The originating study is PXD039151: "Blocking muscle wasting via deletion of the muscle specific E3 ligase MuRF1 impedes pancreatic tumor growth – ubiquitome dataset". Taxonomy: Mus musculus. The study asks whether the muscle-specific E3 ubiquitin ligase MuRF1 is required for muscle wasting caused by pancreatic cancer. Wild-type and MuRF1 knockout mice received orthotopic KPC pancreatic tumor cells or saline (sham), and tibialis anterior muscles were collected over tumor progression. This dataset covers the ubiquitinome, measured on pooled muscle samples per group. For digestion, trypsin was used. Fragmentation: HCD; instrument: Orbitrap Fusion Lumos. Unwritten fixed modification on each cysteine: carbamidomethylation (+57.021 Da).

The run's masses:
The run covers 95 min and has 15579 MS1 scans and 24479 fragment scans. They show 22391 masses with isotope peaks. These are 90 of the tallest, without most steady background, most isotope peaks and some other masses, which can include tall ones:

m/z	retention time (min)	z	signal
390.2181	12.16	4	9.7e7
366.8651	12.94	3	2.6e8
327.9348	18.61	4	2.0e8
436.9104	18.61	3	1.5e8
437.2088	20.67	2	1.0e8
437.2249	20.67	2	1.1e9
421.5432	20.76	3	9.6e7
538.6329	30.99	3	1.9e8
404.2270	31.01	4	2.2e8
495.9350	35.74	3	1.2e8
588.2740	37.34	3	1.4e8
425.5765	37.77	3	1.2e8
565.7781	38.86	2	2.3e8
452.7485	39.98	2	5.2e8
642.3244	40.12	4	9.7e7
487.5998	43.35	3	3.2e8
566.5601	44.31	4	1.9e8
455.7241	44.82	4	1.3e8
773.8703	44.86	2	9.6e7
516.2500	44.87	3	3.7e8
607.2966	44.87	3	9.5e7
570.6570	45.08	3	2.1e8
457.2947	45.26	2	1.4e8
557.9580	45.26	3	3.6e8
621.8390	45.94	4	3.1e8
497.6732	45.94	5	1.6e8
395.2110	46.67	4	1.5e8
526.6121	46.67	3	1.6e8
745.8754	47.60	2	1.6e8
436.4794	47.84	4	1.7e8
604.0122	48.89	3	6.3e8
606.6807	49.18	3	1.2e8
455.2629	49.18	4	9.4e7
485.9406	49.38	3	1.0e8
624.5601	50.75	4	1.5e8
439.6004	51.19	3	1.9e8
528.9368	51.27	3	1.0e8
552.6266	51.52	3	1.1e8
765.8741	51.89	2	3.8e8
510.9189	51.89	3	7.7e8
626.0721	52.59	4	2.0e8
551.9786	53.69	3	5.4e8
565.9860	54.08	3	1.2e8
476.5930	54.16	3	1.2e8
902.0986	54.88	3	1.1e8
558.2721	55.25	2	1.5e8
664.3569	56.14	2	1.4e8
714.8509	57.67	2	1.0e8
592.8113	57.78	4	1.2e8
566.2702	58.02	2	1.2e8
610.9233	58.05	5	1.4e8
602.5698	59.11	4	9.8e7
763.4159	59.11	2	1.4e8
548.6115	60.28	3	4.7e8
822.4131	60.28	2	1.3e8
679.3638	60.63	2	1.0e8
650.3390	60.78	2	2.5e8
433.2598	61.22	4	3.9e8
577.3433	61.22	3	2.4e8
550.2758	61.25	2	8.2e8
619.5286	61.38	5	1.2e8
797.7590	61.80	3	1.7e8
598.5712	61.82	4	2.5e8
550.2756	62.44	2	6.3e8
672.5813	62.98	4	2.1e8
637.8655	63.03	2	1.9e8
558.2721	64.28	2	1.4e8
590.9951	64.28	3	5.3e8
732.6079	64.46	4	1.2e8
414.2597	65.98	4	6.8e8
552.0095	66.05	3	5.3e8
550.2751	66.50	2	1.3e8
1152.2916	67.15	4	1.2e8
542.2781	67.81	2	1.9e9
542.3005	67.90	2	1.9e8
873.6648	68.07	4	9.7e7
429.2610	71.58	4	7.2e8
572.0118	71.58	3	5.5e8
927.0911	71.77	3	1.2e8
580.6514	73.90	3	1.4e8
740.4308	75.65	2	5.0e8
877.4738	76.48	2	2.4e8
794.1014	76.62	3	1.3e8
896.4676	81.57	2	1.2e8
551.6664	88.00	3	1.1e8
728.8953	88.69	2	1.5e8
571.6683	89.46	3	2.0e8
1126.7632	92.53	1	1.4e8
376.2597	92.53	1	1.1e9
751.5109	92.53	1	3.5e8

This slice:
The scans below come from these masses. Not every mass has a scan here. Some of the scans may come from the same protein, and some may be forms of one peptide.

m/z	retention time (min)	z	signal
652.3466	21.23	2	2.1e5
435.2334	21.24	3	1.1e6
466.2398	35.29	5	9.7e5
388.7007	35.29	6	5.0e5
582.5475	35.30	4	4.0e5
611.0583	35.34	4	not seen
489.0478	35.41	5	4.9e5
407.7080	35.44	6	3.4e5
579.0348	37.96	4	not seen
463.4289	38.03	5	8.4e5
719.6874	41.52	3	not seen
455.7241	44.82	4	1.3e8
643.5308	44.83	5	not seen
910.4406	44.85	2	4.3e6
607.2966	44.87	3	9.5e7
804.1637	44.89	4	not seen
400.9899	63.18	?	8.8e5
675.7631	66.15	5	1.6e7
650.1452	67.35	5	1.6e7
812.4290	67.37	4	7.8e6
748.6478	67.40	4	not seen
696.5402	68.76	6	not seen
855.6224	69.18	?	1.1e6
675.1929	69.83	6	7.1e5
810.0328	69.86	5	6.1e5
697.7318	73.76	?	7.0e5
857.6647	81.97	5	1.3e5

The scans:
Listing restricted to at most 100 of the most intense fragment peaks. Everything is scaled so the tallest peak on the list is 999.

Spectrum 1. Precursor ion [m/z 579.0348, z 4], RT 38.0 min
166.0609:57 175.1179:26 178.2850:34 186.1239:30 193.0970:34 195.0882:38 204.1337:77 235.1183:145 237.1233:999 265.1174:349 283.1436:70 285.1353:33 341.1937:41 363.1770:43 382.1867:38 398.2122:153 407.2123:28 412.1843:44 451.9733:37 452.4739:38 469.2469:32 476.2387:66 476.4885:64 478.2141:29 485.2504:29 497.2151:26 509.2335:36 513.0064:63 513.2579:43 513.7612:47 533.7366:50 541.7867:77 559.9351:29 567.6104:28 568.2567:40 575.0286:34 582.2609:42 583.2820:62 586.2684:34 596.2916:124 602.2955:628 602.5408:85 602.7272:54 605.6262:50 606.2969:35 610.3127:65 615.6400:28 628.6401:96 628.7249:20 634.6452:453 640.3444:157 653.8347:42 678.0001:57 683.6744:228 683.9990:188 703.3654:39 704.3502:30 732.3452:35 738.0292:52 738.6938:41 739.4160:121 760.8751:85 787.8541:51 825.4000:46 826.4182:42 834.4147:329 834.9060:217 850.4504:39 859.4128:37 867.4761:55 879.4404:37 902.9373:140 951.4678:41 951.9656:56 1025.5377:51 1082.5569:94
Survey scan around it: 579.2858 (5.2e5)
Candidates:
1. TYFPHFDVSHGSAQVK[GG]GHGK: 99%
Source protein: Hemoglobin subunit alpha (Hba, P01942) (or a close relative)
What each peak is:
  186.1239 y2-18
  195.0882 internal HG
  204.1337 y2
  235.1183 internal PH
  237.1233 a2
  265.1174 b2
  285.1353 internal HF
  341.1937 y3
  382.1867 internal FPH
  398.2122 y4
  407.2123 y11^3
  412.1843 b3
  469.2469 y13^3
  476.2387 y17^4
  476.4885 y17^4 M+1
  497.2151 internal PHFD
  509.2335 b4
  513.0064 y18^4
  513.2579 y18^4 M+1
  541.7867 y10^2
  602.2955 y16^3
  610.3127 y11^2
  634.6452 y17^3
  640.3444 y5
  653.8347 y12^2
  683.6744 y18^3
  703.3654 y13^2
  738.0292 y19^3
  739.4160 y6
  760.8751 y14^2
  787.8541 b14^2
  825.4000 y15-18^2
  834.4147 y15^2
  850.4504 y7-17
  867.4761 y7
  902.9373 y16^2
  951.4678 y17^2
  951.9656 y17^2 M+1
  1025.5377 y9
  1082.5569 y10

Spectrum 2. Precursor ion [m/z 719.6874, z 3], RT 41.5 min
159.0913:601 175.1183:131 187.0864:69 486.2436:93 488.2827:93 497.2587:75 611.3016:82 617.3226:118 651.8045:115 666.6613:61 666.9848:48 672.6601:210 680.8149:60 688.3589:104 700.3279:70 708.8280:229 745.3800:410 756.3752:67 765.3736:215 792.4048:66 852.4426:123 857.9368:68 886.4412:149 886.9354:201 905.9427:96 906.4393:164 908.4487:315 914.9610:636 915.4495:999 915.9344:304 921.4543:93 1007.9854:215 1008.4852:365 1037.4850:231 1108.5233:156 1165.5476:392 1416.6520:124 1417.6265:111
Candidates:
1. AAWGK[GG]IGGHGAEYGAEALER: 99%
Source protein: Hemoglobin subunit alpha (Hba, P01942) (or a close relative)
What each peak is:
  159.0913 immonium W
  175.1183 y1
  486.2436 internal WGK[GG]
  488.2827 y4
  611.3016 b5-17
  617.3226 y5
  651.8045 y12^2
  688.3589 y6
  708.8280 y14^2
  745.3800 y7
  756.3752 y15-18^2
  765.3736 y15^2
  886.4412 y16^2
  886.9354 y16^2 M+1
  905.9427 y17-18^2
  906.4393 y17-17^2
  908.4487 y8
  914.9610 y17^2
  1007.9854 y18^2
  1008.4852 y18^2 M+1
  1037.4850 y9
  1108.5233 y10
  1165.5476 y11
  1416.6520 y14

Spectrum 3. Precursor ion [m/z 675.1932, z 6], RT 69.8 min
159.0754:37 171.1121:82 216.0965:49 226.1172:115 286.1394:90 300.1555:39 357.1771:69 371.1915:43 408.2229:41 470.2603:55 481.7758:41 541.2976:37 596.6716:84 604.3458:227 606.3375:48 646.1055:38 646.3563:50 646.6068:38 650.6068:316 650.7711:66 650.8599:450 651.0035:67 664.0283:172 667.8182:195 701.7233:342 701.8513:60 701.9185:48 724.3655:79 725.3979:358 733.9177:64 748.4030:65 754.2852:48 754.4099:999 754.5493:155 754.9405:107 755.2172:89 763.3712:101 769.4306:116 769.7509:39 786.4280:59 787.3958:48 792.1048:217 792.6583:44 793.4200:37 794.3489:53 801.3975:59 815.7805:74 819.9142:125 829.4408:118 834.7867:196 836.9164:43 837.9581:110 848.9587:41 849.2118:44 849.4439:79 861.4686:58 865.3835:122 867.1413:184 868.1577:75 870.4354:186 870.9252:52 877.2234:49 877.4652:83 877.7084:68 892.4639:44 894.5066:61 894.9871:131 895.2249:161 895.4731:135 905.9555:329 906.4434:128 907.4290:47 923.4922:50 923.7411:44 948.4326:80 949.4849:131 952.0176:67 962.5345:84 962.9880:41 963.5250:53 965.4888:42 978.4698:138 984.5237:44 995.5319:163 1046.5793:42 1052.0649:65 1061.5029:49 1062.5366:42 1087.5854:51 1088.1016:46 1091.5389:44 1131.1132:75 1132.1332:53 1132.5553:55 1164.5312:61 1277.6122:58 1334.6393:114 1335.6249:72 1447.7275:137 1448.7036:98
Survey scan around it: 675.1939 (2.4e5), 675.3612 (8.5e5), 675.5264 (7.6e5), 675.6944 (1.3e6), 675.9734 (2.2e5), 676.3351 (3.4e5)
Candidates:
1. VADALANAAGHLDDLPGALSALSDLHAHK[GG]LRVDPVNFK: 98%
Source protein: a variant or close relative of Hemoglobin subunit alpha (Hba, P01942)
What each peak is:
  159.0754 internal SA
  171.1121 b2
  226.1172 internal PGA
  286.1394 b3
  300.1555 internal DAL
  357.1771 b4
  371.1915 internal ADAL
  408.2229 y3
  470.2603 b5
  541.2976 b6
  596.6716 y14^3
  604.3458 y5
  664.0283 y16^3
  667.8182 b14^2
  701.7233 y17^3
  724.3655 b15^2
  725.3979 y18^3
  733.9177 y11^2
  754.4099 y19^3
  769.4306 y12^2
  792.1048 y20^3
  801.3975 b17^2
  815.7805 y21^3
  829.4408 y13-17^2
  834.7867 y22^3
  836.9164 b18^2
  837.9581 y13^2
  867.1413 y23^3
  894.5066 y14^2
  952.0176 y15^2
  995.5319 y16^2
  1052.0649 y17^2
  1087.5854 y18^2
  1131.1132 y19^2
  1334.6393 b14
  1447.7275 b15

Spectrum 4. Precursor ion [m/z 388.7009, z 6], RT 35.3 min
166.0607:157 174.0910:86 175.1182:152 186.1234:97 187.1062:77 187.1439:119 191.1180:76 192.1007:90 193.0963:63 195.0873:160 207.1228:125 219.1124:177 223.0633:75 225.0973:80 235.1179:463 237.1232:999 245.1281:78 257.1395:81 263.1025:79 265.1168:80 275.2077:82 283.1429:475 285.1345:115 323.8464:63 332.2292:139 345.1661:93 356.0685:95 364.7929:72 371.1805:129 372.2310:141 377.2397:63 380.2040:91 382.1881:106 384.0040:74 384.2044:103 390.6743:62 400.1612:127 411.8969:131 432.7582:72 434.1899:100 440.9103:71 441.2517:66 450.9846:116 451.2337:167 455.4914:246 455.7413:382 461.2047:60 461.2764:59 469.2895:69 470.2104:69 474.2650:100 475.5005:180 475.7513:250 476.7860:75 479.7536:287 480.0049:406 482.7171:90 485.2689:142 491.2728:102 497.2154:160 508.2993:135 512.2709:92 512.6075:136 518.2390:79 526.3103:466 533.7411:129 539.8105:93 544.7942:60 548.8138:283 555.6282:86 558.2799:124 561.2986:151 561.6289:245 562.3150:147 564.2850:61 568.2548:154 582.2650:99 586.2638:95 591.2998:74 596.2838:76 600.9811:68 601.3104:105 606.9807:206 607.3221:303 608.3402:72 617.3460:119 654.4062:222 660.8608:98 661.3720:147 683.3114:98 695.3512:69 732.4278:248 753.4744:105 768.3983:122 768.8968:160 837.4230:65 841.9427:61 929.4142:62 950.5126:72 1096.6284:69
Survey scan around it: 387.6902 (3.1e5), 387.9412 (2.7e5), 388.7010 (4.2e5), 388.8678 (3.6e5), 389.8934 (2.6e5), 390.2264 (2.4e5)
Relative to scan 1, the neutral mass is about 14.05 Da heavier. Recurring here: that scan's b2. Moved by the same mass, divided by the ion's charge: that scan's y5 to 654.4062 (y6 here), y6 to 753.4744 (y7 here), y10 to 1096.6284 (y11 here), y10^2 to 548.8138 (y11^2 here), y11^2 to 617.3460 (y12^2 here).
Candidates:
1. TYFPHFDVSHGSAQVKGHGKK: 99%
Source protein: Hemoglobin subunit alpha (Hba, P01942) (or a close relative)
What each peak is:
  237.1232 a2
  265.1168 b2
  275.2077 y2
  332.2292 y3
  377.2397 y7^2
  380.2040 internal KGHG
  382.1881 internal FPH
  400.1612 internal HFD
  411.8969 y12^3
  432.7582 y8-17^2
  440.9103 y13^3
  469.2895 y4
  476.7860 y9^2
  497.2154 internal PHFD
  512.2709 y15^3
  512.6075 y15^3 M+1
  526.3103 y5
  539.8105 y11-18^2
  548.8138 y11^2
  561.2986 y16^3
  561.6289 y16^3 M+1
  596.2838 internal PHFDV
  606.9807 y17^3
  608.3402 y12-18^2
  617.3460 y12^2
  654.4062 y6
  660.8608 y13^2
  683.3114 internal PHFDVS
  753.4744 y7
  1096.6284 y11

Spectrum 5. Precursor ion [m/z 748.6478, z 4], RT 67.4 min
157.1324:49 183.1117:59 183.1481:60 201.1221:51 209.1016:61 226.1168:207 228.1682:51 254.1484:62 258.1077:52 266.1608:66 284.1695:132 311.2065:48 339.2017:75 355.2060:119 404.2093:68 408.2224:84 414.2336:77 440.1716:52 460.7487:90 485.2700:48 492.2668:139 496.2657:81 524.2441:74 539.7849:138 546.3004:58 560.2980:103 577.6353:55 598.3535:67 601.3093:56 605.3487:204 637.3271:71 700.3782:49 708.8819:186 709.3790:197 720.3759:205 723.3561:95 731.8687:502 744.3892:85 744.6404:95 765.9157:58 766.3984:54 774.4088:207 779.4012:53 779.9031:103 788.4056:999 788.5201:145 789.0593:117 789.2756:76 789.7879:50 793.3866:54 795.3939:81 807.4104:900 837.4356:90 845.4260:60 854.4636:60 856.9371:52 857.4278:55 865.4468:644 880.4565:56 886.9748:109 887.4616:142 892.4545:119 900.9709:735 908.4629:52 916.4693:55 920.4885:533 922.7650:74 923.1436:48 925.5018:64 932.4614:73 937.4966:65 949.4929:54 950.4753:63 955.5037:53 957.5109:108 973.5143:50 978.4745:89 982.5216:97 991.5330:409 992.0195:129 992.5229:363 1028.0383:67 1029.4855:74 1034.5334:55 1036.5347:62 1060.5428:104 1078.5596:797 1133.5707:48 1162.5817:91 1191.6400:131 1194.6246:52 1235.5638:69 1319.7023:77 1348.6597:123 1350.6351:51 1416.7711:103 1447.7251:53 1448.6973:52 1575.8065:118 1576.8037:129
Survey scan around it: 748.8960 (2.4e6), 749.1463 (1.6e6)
Candidates:
1. KVADALANAAGHLDDLPGALSALSDLHAHK: 99%
Source protein: a variant or close relative of Hemoglobin subunit alpha (Hba, P01942)
What each peak is:
  183.1117 internal LS-18
  201.1221 internal LS
  209.1016 internal HA
  226.1168 internal PGA
  228.1682 b2
  258.1077 internal ADA
  266.1608 y2-18
  284.1695 y2
  339.2017 internal LPGA
  355.2060 y3
  404.2093 y7^2
  414.2336 b4
  460.7487 y8^2
  485.2700 b5
  492.2668 y4
  496.2657 y9^2
  539.7849 y10^2
  560.2980 b12^2
  598.3535 b6
  605.3487 y5
  700.3782 y14-17^2
  708.8819 y14^2
  709.3790 y14^2 M+1
  720.3759 y6
  723.3561 b15-17^2
  731.8687 b15^2
  744.3892 precursor-17^4
  744.6404 precursor-17^4 M+1
  766.3984 b8-17
  779.4012 b16-18^2
  779.9031 b16-17^2
  788.4056 b16^2
  807.4104 y7
  837.4356 b9-17
  854.4636 b9
  856.9371 b18-17^2
  865.4468 b18^2
  880.4565 y17^2
  892.4545 b19-17^2
  900.9709 b19^2
  920.4885 y8
  925.5018 b10
  957.5109 b20^2
  973.5143 y9-18
  982.5216 b11
  991.5330 y9
  992.0195 b21-18^2
  992.5229 b21-17^2
  1028.0383 b22-17^2
  1036.5347 b22^2
  1060.5428 y10-18
  1078.5596 y10
  1191.6400 y11
  1319.7023 y13
  1416.7711 y14
  1575.8065 b16
  1576.8037 b16 M+1

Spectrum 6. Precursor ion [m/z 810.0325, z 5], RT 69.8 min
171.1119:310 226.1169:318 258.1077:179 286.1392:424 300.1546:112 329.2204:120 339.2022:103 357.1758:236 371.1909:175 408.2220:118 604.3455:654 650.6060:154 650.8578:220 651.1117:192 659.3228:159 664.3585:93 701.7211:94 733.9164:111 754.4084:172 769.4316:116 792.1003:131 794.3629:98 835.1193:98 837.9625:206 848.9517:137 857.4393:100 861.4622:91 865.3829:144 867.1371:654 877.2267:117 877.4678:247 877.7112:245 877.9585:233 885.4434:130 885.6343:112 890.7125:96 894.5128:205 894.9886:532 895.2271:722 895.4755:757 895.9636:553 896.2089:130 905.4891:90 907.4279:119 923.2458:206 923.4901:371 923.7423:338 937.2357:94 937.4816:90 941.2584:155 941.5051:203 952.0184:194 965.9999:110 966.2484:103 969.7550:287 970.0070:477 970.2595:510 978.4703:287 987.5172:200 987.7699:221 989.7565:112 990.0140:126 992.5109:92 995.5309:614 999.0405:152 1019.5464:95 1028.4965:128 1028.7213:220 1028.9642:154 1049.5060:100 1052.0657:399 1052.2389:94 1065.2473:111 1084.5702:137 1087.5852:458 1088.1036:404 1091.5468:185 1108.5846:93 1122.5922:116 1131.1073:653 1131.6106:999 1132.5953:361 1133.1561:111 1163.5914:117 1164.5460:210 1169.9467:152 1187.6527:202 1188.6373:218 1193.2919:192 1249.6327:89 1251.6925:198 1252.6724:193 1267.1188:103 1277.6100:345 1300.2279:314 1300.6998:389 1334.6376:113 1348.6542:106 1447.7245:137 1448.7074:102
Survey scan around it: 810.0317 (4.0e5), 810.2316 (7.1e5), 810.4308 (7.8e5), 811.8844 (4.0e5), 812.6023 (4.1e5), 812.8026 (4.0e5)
The same neutral mass as scan 3, in a different charge state and at about the same time. Shared peaks include that scan's y16^2, y17^2, y17^3, y18^2, y19^2, y19^3, y20^3 and y23^3.
Candidates:
1. VADALANAAGHLDDLPGALSALSDLHAHK[GG]LRVDPVNFK: 98%
Source protein: a variant or close relative of Hemoglobin subunit alpha (Hba, P01942)
What each peak is:
  171.1119 b2
  226.1169 internal PGA
  258.1077 internal ADA
  286.1392 b3
  300.1546 internal DAL
  339.2022 internal LPGA
  357.1758 b4
  371.1909 internal ADAL
  408.2220 y3
  604.3455 y5
  701.7211 y17^3
  733.9164 y11^2
  754.4084 y19^3
  769.4316 y12^2
  792.1003 y20^3
  837.9625 y13^2
  867.1371 y23^3
  894.5128 y14^2
  952.0184 y15^2
  995.5309 y16^2
  1052.0657 y17^2
  1087.5852 y18^2
  1122.5922 y19-17^2
  1131.1073 y19^2
  1131.6106 y19^2 M+1
  1187.6527 y20^2
  1251.6925 y22^2
  1300.2279 y23^2
  1300.6998 b37^3
  1334.6376 b14
  1447.7245 b15

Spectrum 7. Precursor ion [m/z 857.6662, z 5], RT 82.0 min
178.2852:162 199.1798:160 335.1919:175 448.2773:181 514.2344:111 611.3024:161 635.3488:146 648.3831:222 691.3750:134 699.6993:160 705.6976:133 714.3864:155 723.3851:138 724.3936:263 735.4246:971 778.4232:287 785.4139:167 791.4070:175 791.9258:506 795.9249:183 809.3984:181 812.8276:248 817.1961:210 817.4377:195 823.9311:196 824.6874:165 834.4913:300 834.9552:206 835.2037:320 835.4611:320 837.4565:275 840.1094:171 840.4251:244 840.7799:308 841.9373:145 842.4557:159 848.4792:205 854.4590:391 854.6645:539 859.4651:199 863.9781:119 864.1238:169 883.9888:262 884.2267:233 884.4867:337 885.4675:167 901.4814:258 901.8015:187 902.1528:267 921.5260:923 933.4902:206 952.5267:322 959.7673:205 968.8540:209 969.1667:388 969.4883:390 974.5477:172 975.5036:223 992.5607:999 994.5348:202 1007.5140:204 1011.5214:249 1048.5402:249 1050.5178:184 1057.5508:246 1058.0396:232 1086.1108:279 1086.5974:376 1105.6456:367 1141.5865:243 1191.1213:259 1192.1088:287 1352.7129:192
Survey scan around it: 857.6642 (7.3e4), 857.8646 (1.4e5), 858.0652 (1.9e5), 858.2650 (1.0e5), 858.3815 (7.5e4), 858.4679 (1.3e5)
Candidates:
1. LLSHCLLVTLASHHPADFTPAVHASLDKFLASVSTVLTSK: 45%
2. LLSHCLLVTLASHHPADFTPAVHASLDKFIASVSTVLTSK: 45%
Leucine and isoleucine cannot be told apart here.
Source protein: Hemoglobin subunit alpha (Hba, P01942) (or a close relative)
What each peak is (first sequence):
  199.1798 a2
  335.1919 y3
  448.2773 y4
  611.3024 b5
  635.3488 y18^3
  648.3831 y6
  714.3864 b13-18^2
  724.3936 b6
  735.4246 y7
  791.9258 b14^2
  834.4913 y8
  837.4565 b7
  840.1094 b23^3
  848.4792 y16^2
  883.9888 y17^2
  884.4867 y17^2 M+1
  901.4814 y26^3
  921.5260 y9
  933.4902 b17^2
  952.5267 y18^2
  974.5477 y10-18
  992.5607 y10
  1011.5214 b28^3
  1048.5402 b19-18^2
  1057.5508 b19^2
  1086.1108 y21^2
  1105.6456 y11
  1141.5865 b21^2
  1191.1213 b22^2

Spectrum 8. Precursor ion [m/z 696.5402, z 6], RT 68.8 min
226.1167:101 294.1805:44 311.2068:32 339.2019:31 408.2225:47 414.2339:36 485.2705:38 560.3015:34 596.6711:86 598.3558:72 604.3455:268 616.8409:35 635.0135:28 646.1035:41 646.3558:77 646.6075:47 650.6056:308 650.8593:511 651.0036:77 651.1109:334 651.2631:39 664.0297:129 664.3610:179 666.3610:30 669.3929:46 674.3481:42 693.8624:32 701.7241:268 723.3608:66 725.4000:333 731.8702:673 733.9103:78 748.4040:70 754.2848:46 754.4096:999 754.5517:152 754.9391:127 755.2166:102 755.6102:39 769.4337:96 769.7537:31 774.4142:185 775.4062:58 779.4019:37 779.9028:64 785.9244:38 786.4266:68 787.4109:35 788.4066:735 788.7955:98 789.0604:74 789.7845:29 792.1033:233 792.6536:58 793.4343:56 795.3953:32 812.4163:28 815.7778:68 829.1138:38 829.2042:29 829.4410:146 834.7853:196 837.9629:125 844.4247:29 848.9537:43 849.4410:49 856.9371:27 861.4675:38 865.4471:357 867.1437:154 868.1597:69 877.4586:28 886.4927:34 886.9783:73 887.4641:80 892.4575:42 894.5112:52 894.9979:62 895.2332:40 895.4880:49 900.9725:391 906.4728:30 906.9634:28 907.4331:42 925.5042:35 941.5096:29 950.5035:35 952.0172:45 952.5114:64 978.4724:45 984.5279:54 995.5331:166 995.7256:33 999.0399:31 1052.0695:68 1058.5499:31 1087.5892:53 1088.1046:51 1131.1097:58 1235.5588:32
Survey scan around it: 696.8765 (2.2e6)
Compared with scan 6, this peptide measures about 128.07 Da heavier. The peaks in common include that scan's y16^2, y17^2, y17^3, y18^2, y19^2, y19^3, y20^3 and y23^3.
Candidates:
1. KVADALANAAGHLDDLPGALSALSDLHAHK[GG]LRVDPVNFK: 98%
Source protein: a variant or close relative of Hemoglobin subunit alpha (Hba, P01942)
What each peak is:
  226.1167 internal PGA
  294.1805 y2
  339.2019 internal LPGA
  408.2225 y3
  414.2339 b4
  485.2705 b5
  560.3015 b12^2
  596.6711 y14^3
  598.3558 b6
  604.3455 y5
  616.8409 b13^2
  635.0135 y15^3
  664.0297 y16^3
  664.3610 y16^3 M+1
  669.3929 b7
  674.3481 b14^2
  701.7241 y17^3
  723.3608 b15-17^2
  725.4000 y18^3
  731.8702 b15^2
  733.9103 y11^2
  754.4096 y19^3
  769.4337 y12^2
  779.4019 b16-18^2
  779.9028 b16-17^2
  788.4066 b16^2
  792.1033 y20^3
  815.7778 y21^3
  829.4410 y13-17^2
  834.7853 y22^3
  837.9629 y13^2
  856.9371 b18-17^2
  865.4471 b18^2
  867.1437 y23^3
  892.4575 b19-17^2
  894.5112 y14^2
  900.9725 b19^2
  925.5042 b10
  952.0172 y15^2
  952.5114 y15^2 M+1
  995.5331 y16^2
  1052.0695 y17^2
  1087.5892 y18^2
  1131.1097 y19^2

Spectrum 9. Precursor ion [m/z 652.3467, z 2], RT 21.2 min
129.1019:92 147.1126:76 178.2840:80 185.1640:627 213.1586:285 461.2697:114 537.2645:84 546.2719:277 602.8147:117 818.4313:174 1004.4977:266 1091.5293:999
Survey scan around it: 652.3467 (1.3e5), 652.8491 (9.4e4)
Candidates:
1. VLSGEDK[GG]SNIK: 99%
Source protein: Hemoglobin subunit alpha (Hba, P01942) (or a close relative)
What each peak is:
  129.1019 y1-18
  147.1126 y1
  185.1640 a2
  213.1586 b2
  461.2697 y4
  537.2645 y9-18^2
  546.2719 y9^2
  602.8147 y10^2
  818.4313 y6
  1004.4977 y8
  1091.5293 y9

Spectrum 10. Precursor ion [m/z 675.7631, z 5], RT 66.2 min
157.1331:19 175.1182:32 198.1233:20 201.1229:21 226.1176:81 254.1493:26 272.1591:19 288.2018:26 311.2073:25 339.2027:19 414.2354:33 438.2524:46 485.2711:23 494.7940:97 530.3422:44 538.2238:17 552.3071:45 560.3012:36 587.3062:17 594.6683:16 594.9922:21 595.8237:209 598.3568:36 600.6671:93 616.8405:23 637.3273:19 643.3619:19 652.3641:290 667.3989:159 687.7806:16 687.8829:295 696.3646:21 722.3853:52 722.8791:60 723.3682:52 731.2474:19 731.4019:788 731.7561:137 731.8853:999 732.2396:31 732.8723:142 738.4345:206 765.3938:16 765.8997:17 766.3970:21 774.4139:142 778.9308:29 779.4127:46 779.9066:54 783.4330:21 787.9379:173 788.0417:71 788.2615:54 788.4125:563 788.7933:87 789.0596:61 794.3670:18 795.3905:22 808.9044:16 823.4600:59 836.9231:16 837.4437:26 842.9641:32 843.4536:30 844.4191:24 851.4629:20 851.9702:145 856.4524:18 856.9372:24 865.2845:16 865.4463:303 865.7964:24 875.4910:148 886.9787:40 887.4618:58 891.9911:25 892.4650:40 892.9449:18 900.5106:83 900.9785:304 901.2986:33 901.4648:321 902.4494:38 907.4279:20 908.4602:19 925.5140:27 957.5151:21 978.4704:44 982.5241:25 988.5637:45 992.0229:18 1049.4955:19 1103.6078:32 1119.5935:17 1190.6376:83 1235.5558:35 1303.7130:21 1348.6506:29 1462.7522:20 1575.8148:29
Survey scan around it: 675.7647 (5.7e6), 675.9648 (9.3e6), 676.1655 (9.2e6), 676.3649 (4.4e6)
Compared with scan 8, the neutral mass is about 799.42 Da lighter. The peaks in common include that scan's b5, b6, b10, b12^2, b13^2, b16^2, b18^2 and b19^2. Moved by the same mass, divided by the ion's charge: scan 8's y13^2 to 438.2524 (y6^2 here), y14^2 to 494.7940 (y7^2 here), y15^2 to 552.3071 (y8^2 here), y16^2 to 595.8237 (y9^2 here), y17^2 to 652.3641 (y10^2 here).
Candidates:
1. KVADALANAAGHLDDLPGALSALSDLHAHK[GG]LR: 99%
Source protein: a variant or close relative of Hemoglobin subunit alpha (Hba, P01942)
What each peak is:
  175.1182 y1
  201.1229 internal LS
  226.1176 internal PGA
  254.1493 internal ALS-18
  272.1591 internal ALS
  288.2018 y2
  339.2027 internal LPGA
  414.2354 b4
  438.2524 y6^2
  485.2711 b5
  494.7940 y7^2
  530.3422 y3
  552.3071 y8^2
  560.3012 b12^2
  587.3062 y9-17^2
  595.8237 y9^2
  598.3568 b6
  600.6671 y16^3
  616.8405 b13^2
  643.3619 y10-18^2
  652.3641 y10^2
  667.3989 y4
  687.8829 y11^2
  722.3853 y12-18^2
  722.8791 y12-17^2
  723.3682 b15-17^2
  731.4019 y12^2
  738.4345 y5
  766.3970 b8-17
  778.9308 y13-18^2
  779.4127 b16-18^2
  779.9066 b16-17^2
  783.4330 b8
  787.9379 y13^2
  788.4125 b16^2
  823.4600 y14^2
  836.9231 b17^2
  837.4437 b9-17
  842.9641 y15-18^2
  843.4536 y15-17^2
  851.9702 y15^2
  856.4524 b18-18^2
  856.9372 b18-17^2
  865.4463 b18^2
  875.4910 y6
  891.9911 y16-17^2
  892.4650 b19-17^2
  900.5106 y16^2
  900.9785 b19^2
  925.5140 b10
  957.5151 b20^2
  982.5241 b11
  988.5637 y7
  992.0229 b21-18^2
  1103.6078 y8
  1119.5935 b12
  1190.6376 y9
  1303.7130 y10
  1462.7522 b15
  1575.8148 b16

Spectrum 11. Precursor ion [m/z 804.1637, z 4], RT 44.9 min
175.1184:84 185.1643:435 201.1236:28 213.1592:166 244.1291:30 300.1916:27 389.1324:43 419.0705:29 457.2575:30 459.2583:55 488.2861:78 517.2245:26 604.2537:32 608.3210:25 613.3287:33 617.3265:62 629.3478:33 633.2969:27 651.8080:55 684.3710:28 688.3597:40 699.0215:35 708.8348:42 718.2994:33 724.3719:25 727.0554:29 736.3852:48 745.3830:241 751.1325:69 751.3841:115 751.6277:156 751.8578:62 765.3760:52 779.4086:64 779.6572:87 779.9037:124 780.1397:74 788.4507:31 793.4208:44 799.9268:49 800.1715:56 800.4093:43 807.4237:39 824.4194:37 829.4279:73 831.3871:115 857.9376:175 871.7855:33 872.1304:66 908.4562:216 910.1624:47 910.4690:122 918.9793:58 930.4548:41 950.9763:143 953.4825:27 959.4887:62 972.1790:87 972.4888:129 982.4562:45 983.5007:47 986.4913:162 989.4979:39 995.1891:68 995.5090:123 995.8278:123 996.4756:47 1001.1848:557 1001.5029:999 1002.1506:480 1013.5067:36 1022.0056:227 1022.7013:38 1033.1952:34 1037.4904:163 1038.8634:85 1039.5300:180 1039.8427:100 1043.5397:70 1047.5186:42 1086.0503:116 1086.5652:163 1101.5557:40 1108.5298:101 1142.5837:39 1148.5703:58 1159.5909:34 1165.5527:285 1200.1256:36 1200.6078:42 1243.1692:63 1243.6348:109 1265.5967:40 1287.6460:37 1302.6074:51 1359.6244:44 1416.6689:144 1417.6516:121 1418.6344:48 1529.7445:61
Relative to scan 2, the neutral mass is about 1056.59 Da heavier. Recurring here: that scan's y8, y9, y10, y11, y12^2, y14, y14^2 and y15^2.
Candidates:
1. VLSGEDKSNIKAAWGKIGGHGAEYGAEALER: 99%
Source protein: Hemoglobin subunit alpha (Hba, P01942) (or a close relative)
What each peak is:
  175.1184 y1
  185.1643 a2
  213.1592 b2
  300.1916 b3
  389.1324 internal SGED
  457.2575 internal KAAW
  488.2861 y4
  613.3287 b12-17^2
  617.3265 y5
  651.8080 y12^2
  688.3597 y6
  708.8348 y14^2
  724.3719 y21^3
  745.3830 y7
  765.3760 y15^2
  829.4279 y16^2
  857.9376 y17^2
  871.7855 y25^3
  908.4562 y8
  930.4548 b9
  950.9763 y18^2
  986.4913 y19^2
  1013.5067 y20-17^2
  1022.0056 y20^2
  1037.4904 y9
  1038.8634 y30^3
  1043.5397 b10
  1086.0503 y21^2
  1108.5298 y10
  1142.5837 y22^2
  1165.5527 y11
  1302.6074 y12
  1359.6244 y13
  1416.6689 y14
  1529.7445 y15

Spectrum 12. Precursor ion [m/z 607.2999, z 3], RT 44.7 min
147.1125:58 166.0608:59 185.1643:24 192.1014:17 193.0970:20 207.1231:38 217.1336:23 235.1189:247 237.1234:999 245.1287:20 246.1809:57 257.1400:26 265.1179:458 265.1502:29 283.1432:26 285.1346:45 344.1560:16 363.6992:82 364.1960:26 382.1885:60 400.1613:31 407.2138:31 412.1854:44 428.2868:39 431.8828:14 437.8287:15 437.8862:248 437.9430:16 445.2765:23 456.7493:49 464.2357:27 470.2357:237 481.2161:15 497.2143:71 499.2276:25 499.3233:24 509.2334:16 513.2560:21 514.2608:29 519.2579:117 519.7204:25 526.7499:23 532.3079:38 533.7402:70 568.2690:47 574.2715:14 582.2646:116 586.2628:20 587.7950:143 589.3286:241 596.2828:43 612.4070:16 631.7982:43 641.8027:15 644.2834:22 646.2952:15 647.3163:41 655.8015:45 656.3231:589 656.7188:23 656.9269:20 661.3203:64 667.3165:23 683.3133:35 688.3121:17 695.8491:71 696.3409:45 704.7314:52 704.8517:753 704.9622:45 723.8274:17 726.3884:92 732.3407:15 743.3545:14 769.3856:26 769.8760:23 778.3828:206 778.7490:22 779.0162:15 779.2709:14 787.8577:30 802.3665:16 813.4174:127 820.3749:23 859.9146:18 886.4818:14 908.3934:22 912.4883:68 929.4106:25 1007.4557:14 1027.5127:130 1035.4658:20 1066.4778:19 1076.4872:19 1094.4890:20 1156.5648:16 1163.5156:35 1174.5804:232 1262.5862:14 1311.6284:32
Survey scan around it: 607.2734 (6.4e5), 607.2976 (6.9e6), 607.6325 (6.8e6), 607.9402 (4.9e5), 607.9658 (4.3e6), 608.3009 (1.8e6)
Against scan 4, the neutral mass is about 507.28 Da lighter. The peaks in common include that scan's b2. Shifted by that mass, divided by the ion's charge: scan 4's y12^2 to 363.6992 (y7^2 here), y13^2 to 407.2138 (y8^2 here).
Candidates:
1. TYFPHFDVSHGSAQVK: 99%
Source protein: Hemoglobin subunit alpha (Hba, P01942) (or a close relative)
What each peak is:
  147.1125 y1
  207.1231 internal PH-28
  217.1336 internal FP-28
  235.1189 internal PH
  237.1234 a2
  245.1287 internal FP
  246.1809 y2
  257.1400 internal HF-28
  265.1179 b2
  285.1346 internal HF
  344.1560 internal GSAQ
  363.6992 y7^2
  382.1885 internal FPH
  400.1613 internal HFD
  407.2138 y8^2
  412.1854 b3
  445.2765 y4
  456.7493 y9^2
  470.2357 y13^3
  497.2143 internal PHFD
  499.2276 internal HFDV
  509.2334 b4
  514.2608 y10^2
  519.2579 y14^3
  532.3079 y5
  587.7950 y11^2
  589.3286 y6
  596.2828 internal PHFDV
  646.2952 b5
  647.3163 y12-18^2
  656.3231 y12^2
  683.3133 internal PHFDVS
  688.3121 b12^2
  695.8491 y13-18^2
  696.3409 y13-17^2
  704.8517 y13^2
  723.8274 b13^2
  726.3884 y7
  769.3856 y14-18^2
  769.8760 y14-17^2
  778.3828 y14^2
  787.8577 b14^2
  813.4174 y8
  859.9146 y15^2
  908.3934 b7
  912.4883 y9
  1007.4557 b8
  1027.5127 y10
  1076.4872 b9-18
  1094.4890 b9
  1156.5648 y11-18
  1174.5804 y11
  1311.6284 y12

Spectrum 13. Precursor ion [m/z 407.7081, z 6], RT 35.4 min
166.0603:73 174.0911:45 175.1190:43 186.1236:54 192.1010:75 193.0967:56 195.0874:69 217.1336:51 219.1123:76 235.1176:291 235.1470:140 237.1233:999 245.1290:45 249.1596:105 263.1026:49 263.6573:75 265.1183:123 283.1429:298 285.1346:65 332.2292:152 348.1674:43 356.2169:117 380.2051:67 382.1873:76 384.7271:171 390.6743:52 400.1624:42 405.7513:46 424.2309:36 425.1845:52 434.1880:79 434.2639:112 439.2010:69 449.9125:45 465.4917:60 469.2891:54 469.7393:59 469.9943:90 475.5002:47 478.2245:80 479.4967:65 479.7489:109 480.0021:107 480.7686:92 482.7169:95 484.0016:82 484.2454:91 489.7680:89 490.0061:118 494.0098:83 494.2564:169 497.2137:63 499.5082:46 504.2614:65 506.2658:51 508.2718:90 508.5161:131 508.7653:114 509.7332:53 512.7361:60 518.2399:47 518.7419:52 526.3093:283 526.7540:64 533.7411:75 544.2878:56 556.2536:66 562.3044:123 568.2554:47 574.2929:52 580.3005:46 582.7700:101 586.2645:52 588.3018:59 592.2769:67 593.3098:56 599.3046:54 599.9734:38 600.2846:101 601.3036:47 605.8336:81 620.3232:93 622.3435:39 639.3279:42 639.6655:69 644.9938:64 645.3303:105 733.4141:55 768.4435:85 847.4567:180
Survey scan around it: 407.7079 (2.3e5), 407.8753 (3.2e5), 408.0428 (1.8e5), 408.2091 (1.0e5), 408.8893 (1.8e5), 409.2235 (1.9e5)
Against scan 4, this peptide measures about 114.04 Da heavier. Shared peaks include that scan's b2, y3, y4 and y5. Moved by the same mass, divided by the ion's charge: scan 4's y6 to 768.4435, y7^2 to 434.2639, y11^2 to 605.8336, y12^3 to 449.9125, y16^3 to 599.3046.
Candidates:
1. TYFPHFDVSHGSAQVK[GG]GHGKK: 99%
Source protein: Hemoglobin subunit alpha (Hba, P01942) (or a close relative)
What each peak is:
  235.1470 y4^2
  237.1233 a2
  263.6573 y5^2
  265.1183 b2
  332.2292 y3
  380.2051 internal GHGK
  382.1873 internal FPH
  384.7271 y6^2
  400.1624 internal HFD
  434.2639 y7^2
  449.9125 y12^3
  469.2891 y4
  489.7680 y8-17^2
  497.2137 internal PHFD
  526.3093 y5
  599.3046 y16^3
  605.8336 y11^2
  644.9938 y17^3
  645.3303 y17^3 M+1
  768.4435 y6

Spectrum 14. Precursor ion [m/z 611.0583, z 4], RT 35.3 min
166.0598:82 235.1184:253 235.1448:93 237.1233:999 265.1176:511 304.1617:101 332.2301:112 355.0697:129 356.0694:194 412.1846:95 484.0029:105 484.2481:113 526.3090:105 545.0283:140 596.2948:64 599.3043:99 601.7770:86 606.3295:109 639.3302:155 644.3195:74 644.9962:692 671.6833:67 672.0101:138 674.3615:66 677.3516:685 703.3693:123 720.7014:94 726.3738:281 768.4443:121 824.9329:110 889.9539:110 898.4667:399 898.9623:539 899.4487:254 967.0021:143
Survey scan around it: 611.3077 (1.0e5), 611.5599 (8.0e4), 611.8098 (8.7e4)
Same neutral mass as scan 13, in a different charge state and at about the same time. Recurring here: that scan's b2, y3, y4^2, y5, y6, y16^3 and y17^3.
Candidates:
1. TYFPHFDVSHGSAQVK[GG]GHGKK: 95%
Source protein: Hemoglobin subunit alpha (Hba, P01942) (or a close relative)
What each peak is:
  235.1184 internal PH
  235.1448 y4^2
  237.1233 a2
  265.1176 b2
  332.2301 y3
  412.1846 b3
  526.3090 y5
  545.0283 y19^4
  599.3043 y16^3
  644.9962 y17^3
  674.3615 y12^2
  677.3516 y18^3
  726.3738 y19^3
  768.4443 y6
  824.9329 y15^2
  889.9539 y16-17^2
  898.4667 y16^2
  898.9623 y16^2 M+1
  967.0021 y17^2

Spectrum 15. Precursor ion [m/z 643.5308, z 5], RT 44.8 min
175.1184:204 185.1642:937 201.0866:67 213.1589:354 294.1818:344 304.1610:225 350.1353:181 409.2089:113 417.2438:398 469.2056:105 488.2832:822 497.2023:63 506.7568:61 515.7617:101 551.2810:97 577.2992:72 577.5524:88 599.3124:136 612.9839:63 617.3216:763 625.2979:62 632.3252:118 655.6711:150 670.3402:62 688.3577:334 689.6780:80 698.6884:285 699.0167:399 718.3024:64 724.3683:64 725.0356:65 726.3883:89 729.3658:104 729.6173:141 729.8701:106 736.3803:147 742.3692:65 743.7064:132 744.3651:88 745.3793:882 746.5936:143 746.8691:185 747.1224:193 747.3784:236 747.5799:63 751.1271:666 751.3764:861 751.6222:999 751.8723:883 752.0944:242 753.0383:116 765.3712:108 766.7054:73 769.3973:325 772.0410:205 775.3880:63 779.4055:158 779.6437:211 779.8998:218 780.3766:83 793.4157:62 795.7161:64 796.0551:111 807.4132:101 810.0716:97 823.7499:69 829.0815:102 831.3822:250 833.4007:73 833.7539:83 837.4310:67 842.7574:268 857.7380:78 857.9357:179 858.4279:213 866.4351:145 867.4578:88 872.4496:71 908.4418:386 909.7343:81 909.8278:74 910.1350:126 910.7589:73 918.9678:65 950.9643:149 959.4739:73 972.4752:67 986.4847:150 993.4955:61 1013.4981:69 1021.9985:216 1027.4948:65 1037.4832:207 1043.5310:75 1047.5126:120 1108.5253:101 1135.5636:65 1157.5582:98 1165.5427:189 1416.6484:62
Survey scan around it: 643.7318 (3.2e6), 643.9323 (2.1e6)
The same neutral mass as scan 11, in a different charge state and at about the same time. Shared peaks include that scan's y11, y14, y15^2, y17^2, y18^2, y19^2, y20^2 and y21^3.
Candidates:
1. VLSGEDKSNIKAAWGKIGGHGAEYGAEALER: 99%
Source protein: Hemoglobin subunit alpha (Hba, P01942) (or a close relative)
What each peak is:
  175.1184 y1
  185.1642 a2
  201.0866 internal AE
  213.1589 b2
  304.1610 y2
  350.1353 internal EYG
  417.2438 y3
  488.2832 y4
  599.3124 y5-18
  617.3216 y5
  670.3402 y6-18
  688.3577 y6
  724.3683 y21^3
  726.3883 b22^3
  729.3658 b7
  745.3793 y7
  765.3712 y15^2
  769.3973 b23^3
  823.7499 b24^3
  829.0815 y24^3
  842.7574 b25^3
  857.9357 y17^2
  866.4351 b26^3
  908.4418 y8
  910.1350 y26^3
  950.9643 y18^2
  986.4847 y19^2
  1013.4981 y20-17^2
  1021.9985 y20^2
  1037.4832 y9
  1043.5310 b10
  1108.5253 y10
  1165.5427 y11
  1416.6484 y14

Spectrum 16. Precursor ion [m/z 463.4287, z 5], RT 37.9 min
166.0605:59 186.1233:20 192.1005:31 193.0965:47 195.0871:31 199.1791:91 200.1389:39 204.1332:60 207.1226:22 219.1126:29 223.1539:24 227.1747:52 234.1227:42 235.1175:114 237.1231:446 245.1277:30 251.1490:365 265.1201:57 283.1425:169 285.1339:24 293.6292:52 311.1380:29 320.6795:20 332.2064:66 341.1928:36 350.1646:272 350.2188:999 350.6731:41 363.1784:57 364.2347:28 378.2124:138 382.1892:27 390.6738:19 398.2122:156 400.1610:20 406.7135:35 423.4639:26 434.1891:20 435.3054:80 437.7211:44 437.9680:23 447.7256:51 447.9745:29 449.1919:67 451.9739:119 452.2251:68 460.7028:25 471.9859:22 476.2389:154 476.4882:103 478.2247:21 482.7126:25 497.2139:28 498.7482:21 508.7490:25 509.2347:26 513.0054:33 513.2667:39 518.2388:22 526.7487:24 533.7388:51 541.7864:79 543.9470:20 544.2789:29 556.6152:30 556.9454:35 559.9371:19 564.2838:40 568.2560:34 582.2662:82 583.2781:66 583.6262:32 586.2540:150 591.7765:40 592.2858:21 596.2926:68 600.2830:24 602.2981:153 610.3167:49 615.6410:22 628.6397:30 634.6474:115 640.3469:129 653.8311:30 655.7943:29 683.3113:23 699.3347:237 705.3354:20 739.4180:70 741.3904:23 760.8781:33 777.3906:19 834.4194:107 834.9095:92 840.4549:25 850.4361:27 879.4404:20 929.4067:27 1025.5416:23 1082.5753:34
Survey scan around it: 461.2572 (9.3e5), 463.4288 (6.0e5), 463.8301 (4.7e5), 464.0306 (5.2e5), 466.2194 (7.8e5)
Same neutral mass as scan 1, at another charge and at about the same time. The peaks in common include that scan's y10, y10^2, y11^2, y12^2, y14^2, y15^2, y16^3 and y17^3.
Candidates:
1. TYFPHFDVSHGSAQVK[GG]GHGK: 99%
Source protein: Hemoglobin subunit alpha (Hba, P01942) (or a close relative)
What each peak is:
  186.1233 y2-18
  204.1332 y2
  237.1231 a2
  265.1201 b2
  320.6795 y5^2
  341.1928 y3
  398.2122 y4
  400.1610 internal HFD
  497.2139 internal PHFD
  509.2347 b4
  541.7864 y10^2
  556.6152 y15^3
  556.9454 y15^3 M+1
  602.2981 y16^3
  610.3167 y11^2
  634.6474 y17^3
  640.3469 y5
  653.8311 y12^2
  683.3113 internal PHFDVS
  739.4180 y6
  760.8781 y14^2
  834.4194 y15^2
  850.4361 y7-17
  1025.5416 y9
  1082.5753 y10

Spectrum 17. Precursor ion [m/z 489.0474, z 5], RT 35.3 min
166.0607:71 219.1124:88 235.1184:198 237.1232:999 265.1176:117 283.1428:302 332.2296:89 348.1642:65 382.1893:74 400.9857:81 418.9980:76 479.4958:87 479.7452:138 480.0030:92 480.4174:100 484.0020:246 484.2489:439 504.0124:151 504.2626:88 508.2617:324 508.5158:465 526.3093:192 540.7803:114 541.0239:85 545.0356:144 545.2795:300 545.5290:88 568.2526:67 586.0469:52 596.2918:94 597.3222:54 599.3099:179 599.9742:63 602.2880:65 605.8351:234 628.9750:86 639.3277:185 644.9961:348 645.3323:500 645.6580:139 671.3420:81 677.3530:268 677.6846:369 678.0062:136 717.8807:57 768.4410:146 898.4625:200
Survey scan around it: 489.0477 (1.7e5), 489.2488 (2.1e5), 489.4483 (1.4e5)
Same neutral mass as scan 14, in a different charge state and at about the same time. Shared peaks include scan 14's b2, y3, y5, y6, y16^2, y16^3, y17^3 and y18^3.
Candidates:
1. TYFPHFDVSHGSAQVK[GG]GHGKK: 90%
Source protein: Hemoglobin subunit alpha (Hba, P01942) (or a close relative)
What each peak is:
  237.1232 a2
  265.1176 b2
  332.2296 y3
  382.1893 internal FPH
  526.3093 y5
  597.3222 y11-17^2
  599.3099 y16^3
  605.8351 y11^2
  644.9961 y17^3
  645.3323 y17^3 M+1
  677.3530 y18^3
  677.6846 y18^3 M+1
  717.8807 y13^2
  768.4410 y6
  898.4625 y16^2

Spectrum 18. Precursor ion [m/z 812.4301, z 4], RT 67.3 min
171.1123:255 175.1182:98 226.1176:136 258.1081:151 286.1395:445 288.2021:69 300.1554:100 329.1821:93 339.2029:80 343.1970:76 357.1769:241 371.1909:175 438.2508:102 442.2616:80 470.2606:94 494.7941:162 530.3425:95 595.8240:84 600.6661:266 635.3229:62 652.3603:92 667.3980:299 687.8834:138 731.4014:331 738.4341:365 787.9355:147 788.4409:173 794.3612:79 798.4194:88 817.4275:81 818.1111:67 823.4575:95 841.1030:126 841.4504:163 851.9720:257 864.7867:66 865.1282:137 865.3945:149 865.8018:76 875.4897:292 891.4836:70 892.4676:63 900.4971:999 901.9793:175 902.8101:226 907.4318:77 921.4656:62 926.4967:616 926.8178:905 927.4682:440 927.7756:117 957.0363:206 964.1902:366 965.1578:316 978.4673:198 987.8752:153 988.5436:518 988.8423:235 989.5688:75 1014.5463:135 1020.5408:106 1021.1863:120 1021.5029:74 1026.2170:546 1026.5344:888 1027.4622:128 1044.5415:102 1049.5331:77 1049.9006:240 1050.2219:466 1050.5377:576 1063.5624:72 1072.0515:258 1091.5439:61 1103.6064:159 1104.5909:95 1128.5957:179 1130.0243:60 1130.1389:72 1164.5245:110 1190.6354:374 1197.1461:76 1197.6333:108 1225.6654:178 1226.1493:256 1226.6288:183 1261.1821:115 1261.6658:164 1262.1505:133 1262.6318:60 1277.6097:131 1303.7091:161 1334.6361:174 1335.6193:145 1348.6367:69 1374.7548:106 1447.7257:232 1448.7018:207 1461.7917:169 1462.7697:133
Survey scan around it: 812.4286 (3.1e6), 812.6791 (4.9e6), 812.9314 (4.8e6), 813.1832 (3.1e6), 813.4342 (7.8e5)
Against scan 10, this peptide measures about 128.09 Da lighter. Shared peaks include that scan's y10^2, y11^2, y12^2, y13^2, y14^2, y15^2, y16^2 and y16^3. Moved by the same mass: that scan's b4 to 286.1395 (b3 here), b5 to 357.1769 (b4 here), b6 to 470.2606 (b5 here), b15 to 1334.6361 (b14 here), b16 to 1447.7257 (b15 here).
Candidates:
1. VADALANAAGHLDDLPGALSALSDLHAHK[GG]LR: 99%
Source protein: a variant or close relative of Hemoglobin subunit alpha (Hba, P01942)
What each peak is:
  171.1123 b2
  175.1182 y1
  226.1176 internal PGA
  258.1081 internal ADA
  286.1395 b3
  288.2021 y2
  300.1554 internal DAL
  329.1821 a4
  339.2029 internal LPGA
  343.1970 internal ALSA
  357.1769 b4
  371.1909 internal ADAL
  438.2508 y6^2
  470.2606 b5
  494.7941 y7^2
  530.3425 y3
  595.8240 y9^2
  600.6661 y16^3
  652.3603 y10^2
  667.3980 y4
  687.8834 y11^2
  731.4014 y12^2
  738.4341 y5
  787.9355 y13^2
  788.4409 y13^2 M+1
  798.4194 y21^3
  817.4275 y22^3
  823.4575 y14^2
  841.1030 y23^3
  851.9720 y15^2
  864.7867 y24^3
  865.1282 y24^3 M+1
  875.4897 y6
  891.4836 y16-18^2
  900.4971 y16^2
  902.8101 y25^3
  926.4967 y26^3
  957.0363 y17^2
  964.1902 y27^3
  987.8752 y28^3
  1014.5463 y18^2
  1020.5408 b22-17^2
  1026.2170 y29^3
  1049.9006 y30^3
  1063.5624 b23-18^2
  1072.0515 y19^2
  1103.6064 y8
  1104.5909 b12
  1128.5957 y20^2
  1190.6354 y9
  1197.1461 y21^2
  1225.6654 y22^2
  1261.1821 y23^2
  1303.7091 y10
  1334.6361 b14
  1374.7548 y11
  1447.7257 b15
  1461.7917 y12

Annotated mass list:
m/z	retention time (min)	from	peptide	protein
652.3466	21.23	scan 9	VLSGEDK[GG]SNIK	Hba (or a close relative)
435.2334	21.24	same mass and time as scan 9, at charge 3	VLSGEDK[GG]SNIK	Hba (or a close relative)
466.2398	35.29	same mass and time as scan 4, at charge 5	TYFPHFDVSHGSAQVKGHGKK	Hba (or a close relative)
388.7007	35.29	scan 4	TYFPHFDVSHGSAQVKGHGKK	Hba (or a close relative)
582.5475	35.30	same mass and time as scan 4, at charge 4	TYFPHFDVSHGSAQVKGHGKK	Hba (or a close relative)
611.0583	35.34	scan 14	TYFPHFDVSHGSAQVK[GG]GHGKK	Hba (or a close relative)
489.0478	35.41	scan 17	TYFPHFDVSHGSAQVK[GG]GHGKK	Hba (or a close relative)
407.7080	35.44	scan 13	TYFPHFDVSHGSAQVK[GG]GHGKK	Hba (or a close relative)
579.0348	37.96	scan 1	TYFPHFDVSHGSAQVK[GG]GHGK	Hba (or a close relative)
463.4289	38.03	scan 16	TYFPHFDVSHGSAQVK[GG]GHGK	Hba (or a close relative)
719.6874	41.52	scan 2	AAWGK[GG]IGGHGAEYGAEALER	Hba (or a close relative)
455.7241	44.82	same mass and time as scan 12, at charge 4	TYFPHFDVSHGSAQVK	Hba (or a close relative)
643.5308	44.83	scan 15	VLSGEDKSNIKAAWGKIGGHGAEYGAEALER	Hba (or a close relative)
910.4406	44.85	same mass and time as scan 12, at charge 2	TYFPHFDVSHGSAQVK	Hba (or a close relative)
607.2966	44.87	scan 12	TYFPHFDVSHGSAQVK	Hba (or a close relative)
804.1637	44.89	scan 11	VLSGEDKSNIKAAWGKIGGHGAEYGAEALER	Hba (or a close relative)
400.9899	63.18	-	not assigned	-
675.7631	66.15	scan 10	KVADALANAAGHLDDLPGALSALSDLHAHK[GG]LR	a variant or close relative of Hba
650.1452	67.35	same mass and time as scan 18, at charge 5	VADALANAAGHLDDLPGALSALSDLHAHK[GG]LR	a variant or close relative of Hba
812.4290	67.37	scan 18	VADALANAAGHLDDLPGALSALSDLHAHK[GG]LR	a variant or close relative of Hba
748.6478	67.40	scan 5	KVADALANAAGHLDDLPGALSALSDLHAHK	a variant or close relative of Hba
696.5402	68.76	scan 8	KVADALANAAGHLDDLPGALSALSDLHAHK[GG]LRVDPVNFK	a variant or close relative of Hba
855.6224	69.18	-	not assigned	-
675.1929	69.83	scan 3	VADALANAAGHLDDLPGALSALSDLHAHK[GG]LRVDPVNFK	a variant or close relative of Hba
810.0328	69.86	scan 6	VADALANAAGHLDDLPGALSALSDLHAHK[GG]LRVDPVNFK	a variant or close relative of Hba
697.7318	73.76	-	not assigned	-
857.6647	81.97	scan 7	LLSHCLLVTLASHHPADFTPAVHASLDKFLASVSTVLTSK (I or L uncertain)	Hba (or a close relative)

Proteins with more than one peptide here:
- Scans 1, 2, 3, 4, 5, 6, 7, 8, 9, 10, 11, 12, 13, 14, 15, 16, 17 and 18: 12 peptides of Hemoglobin subunit alpha (Hba, P01942) or of its close relatives.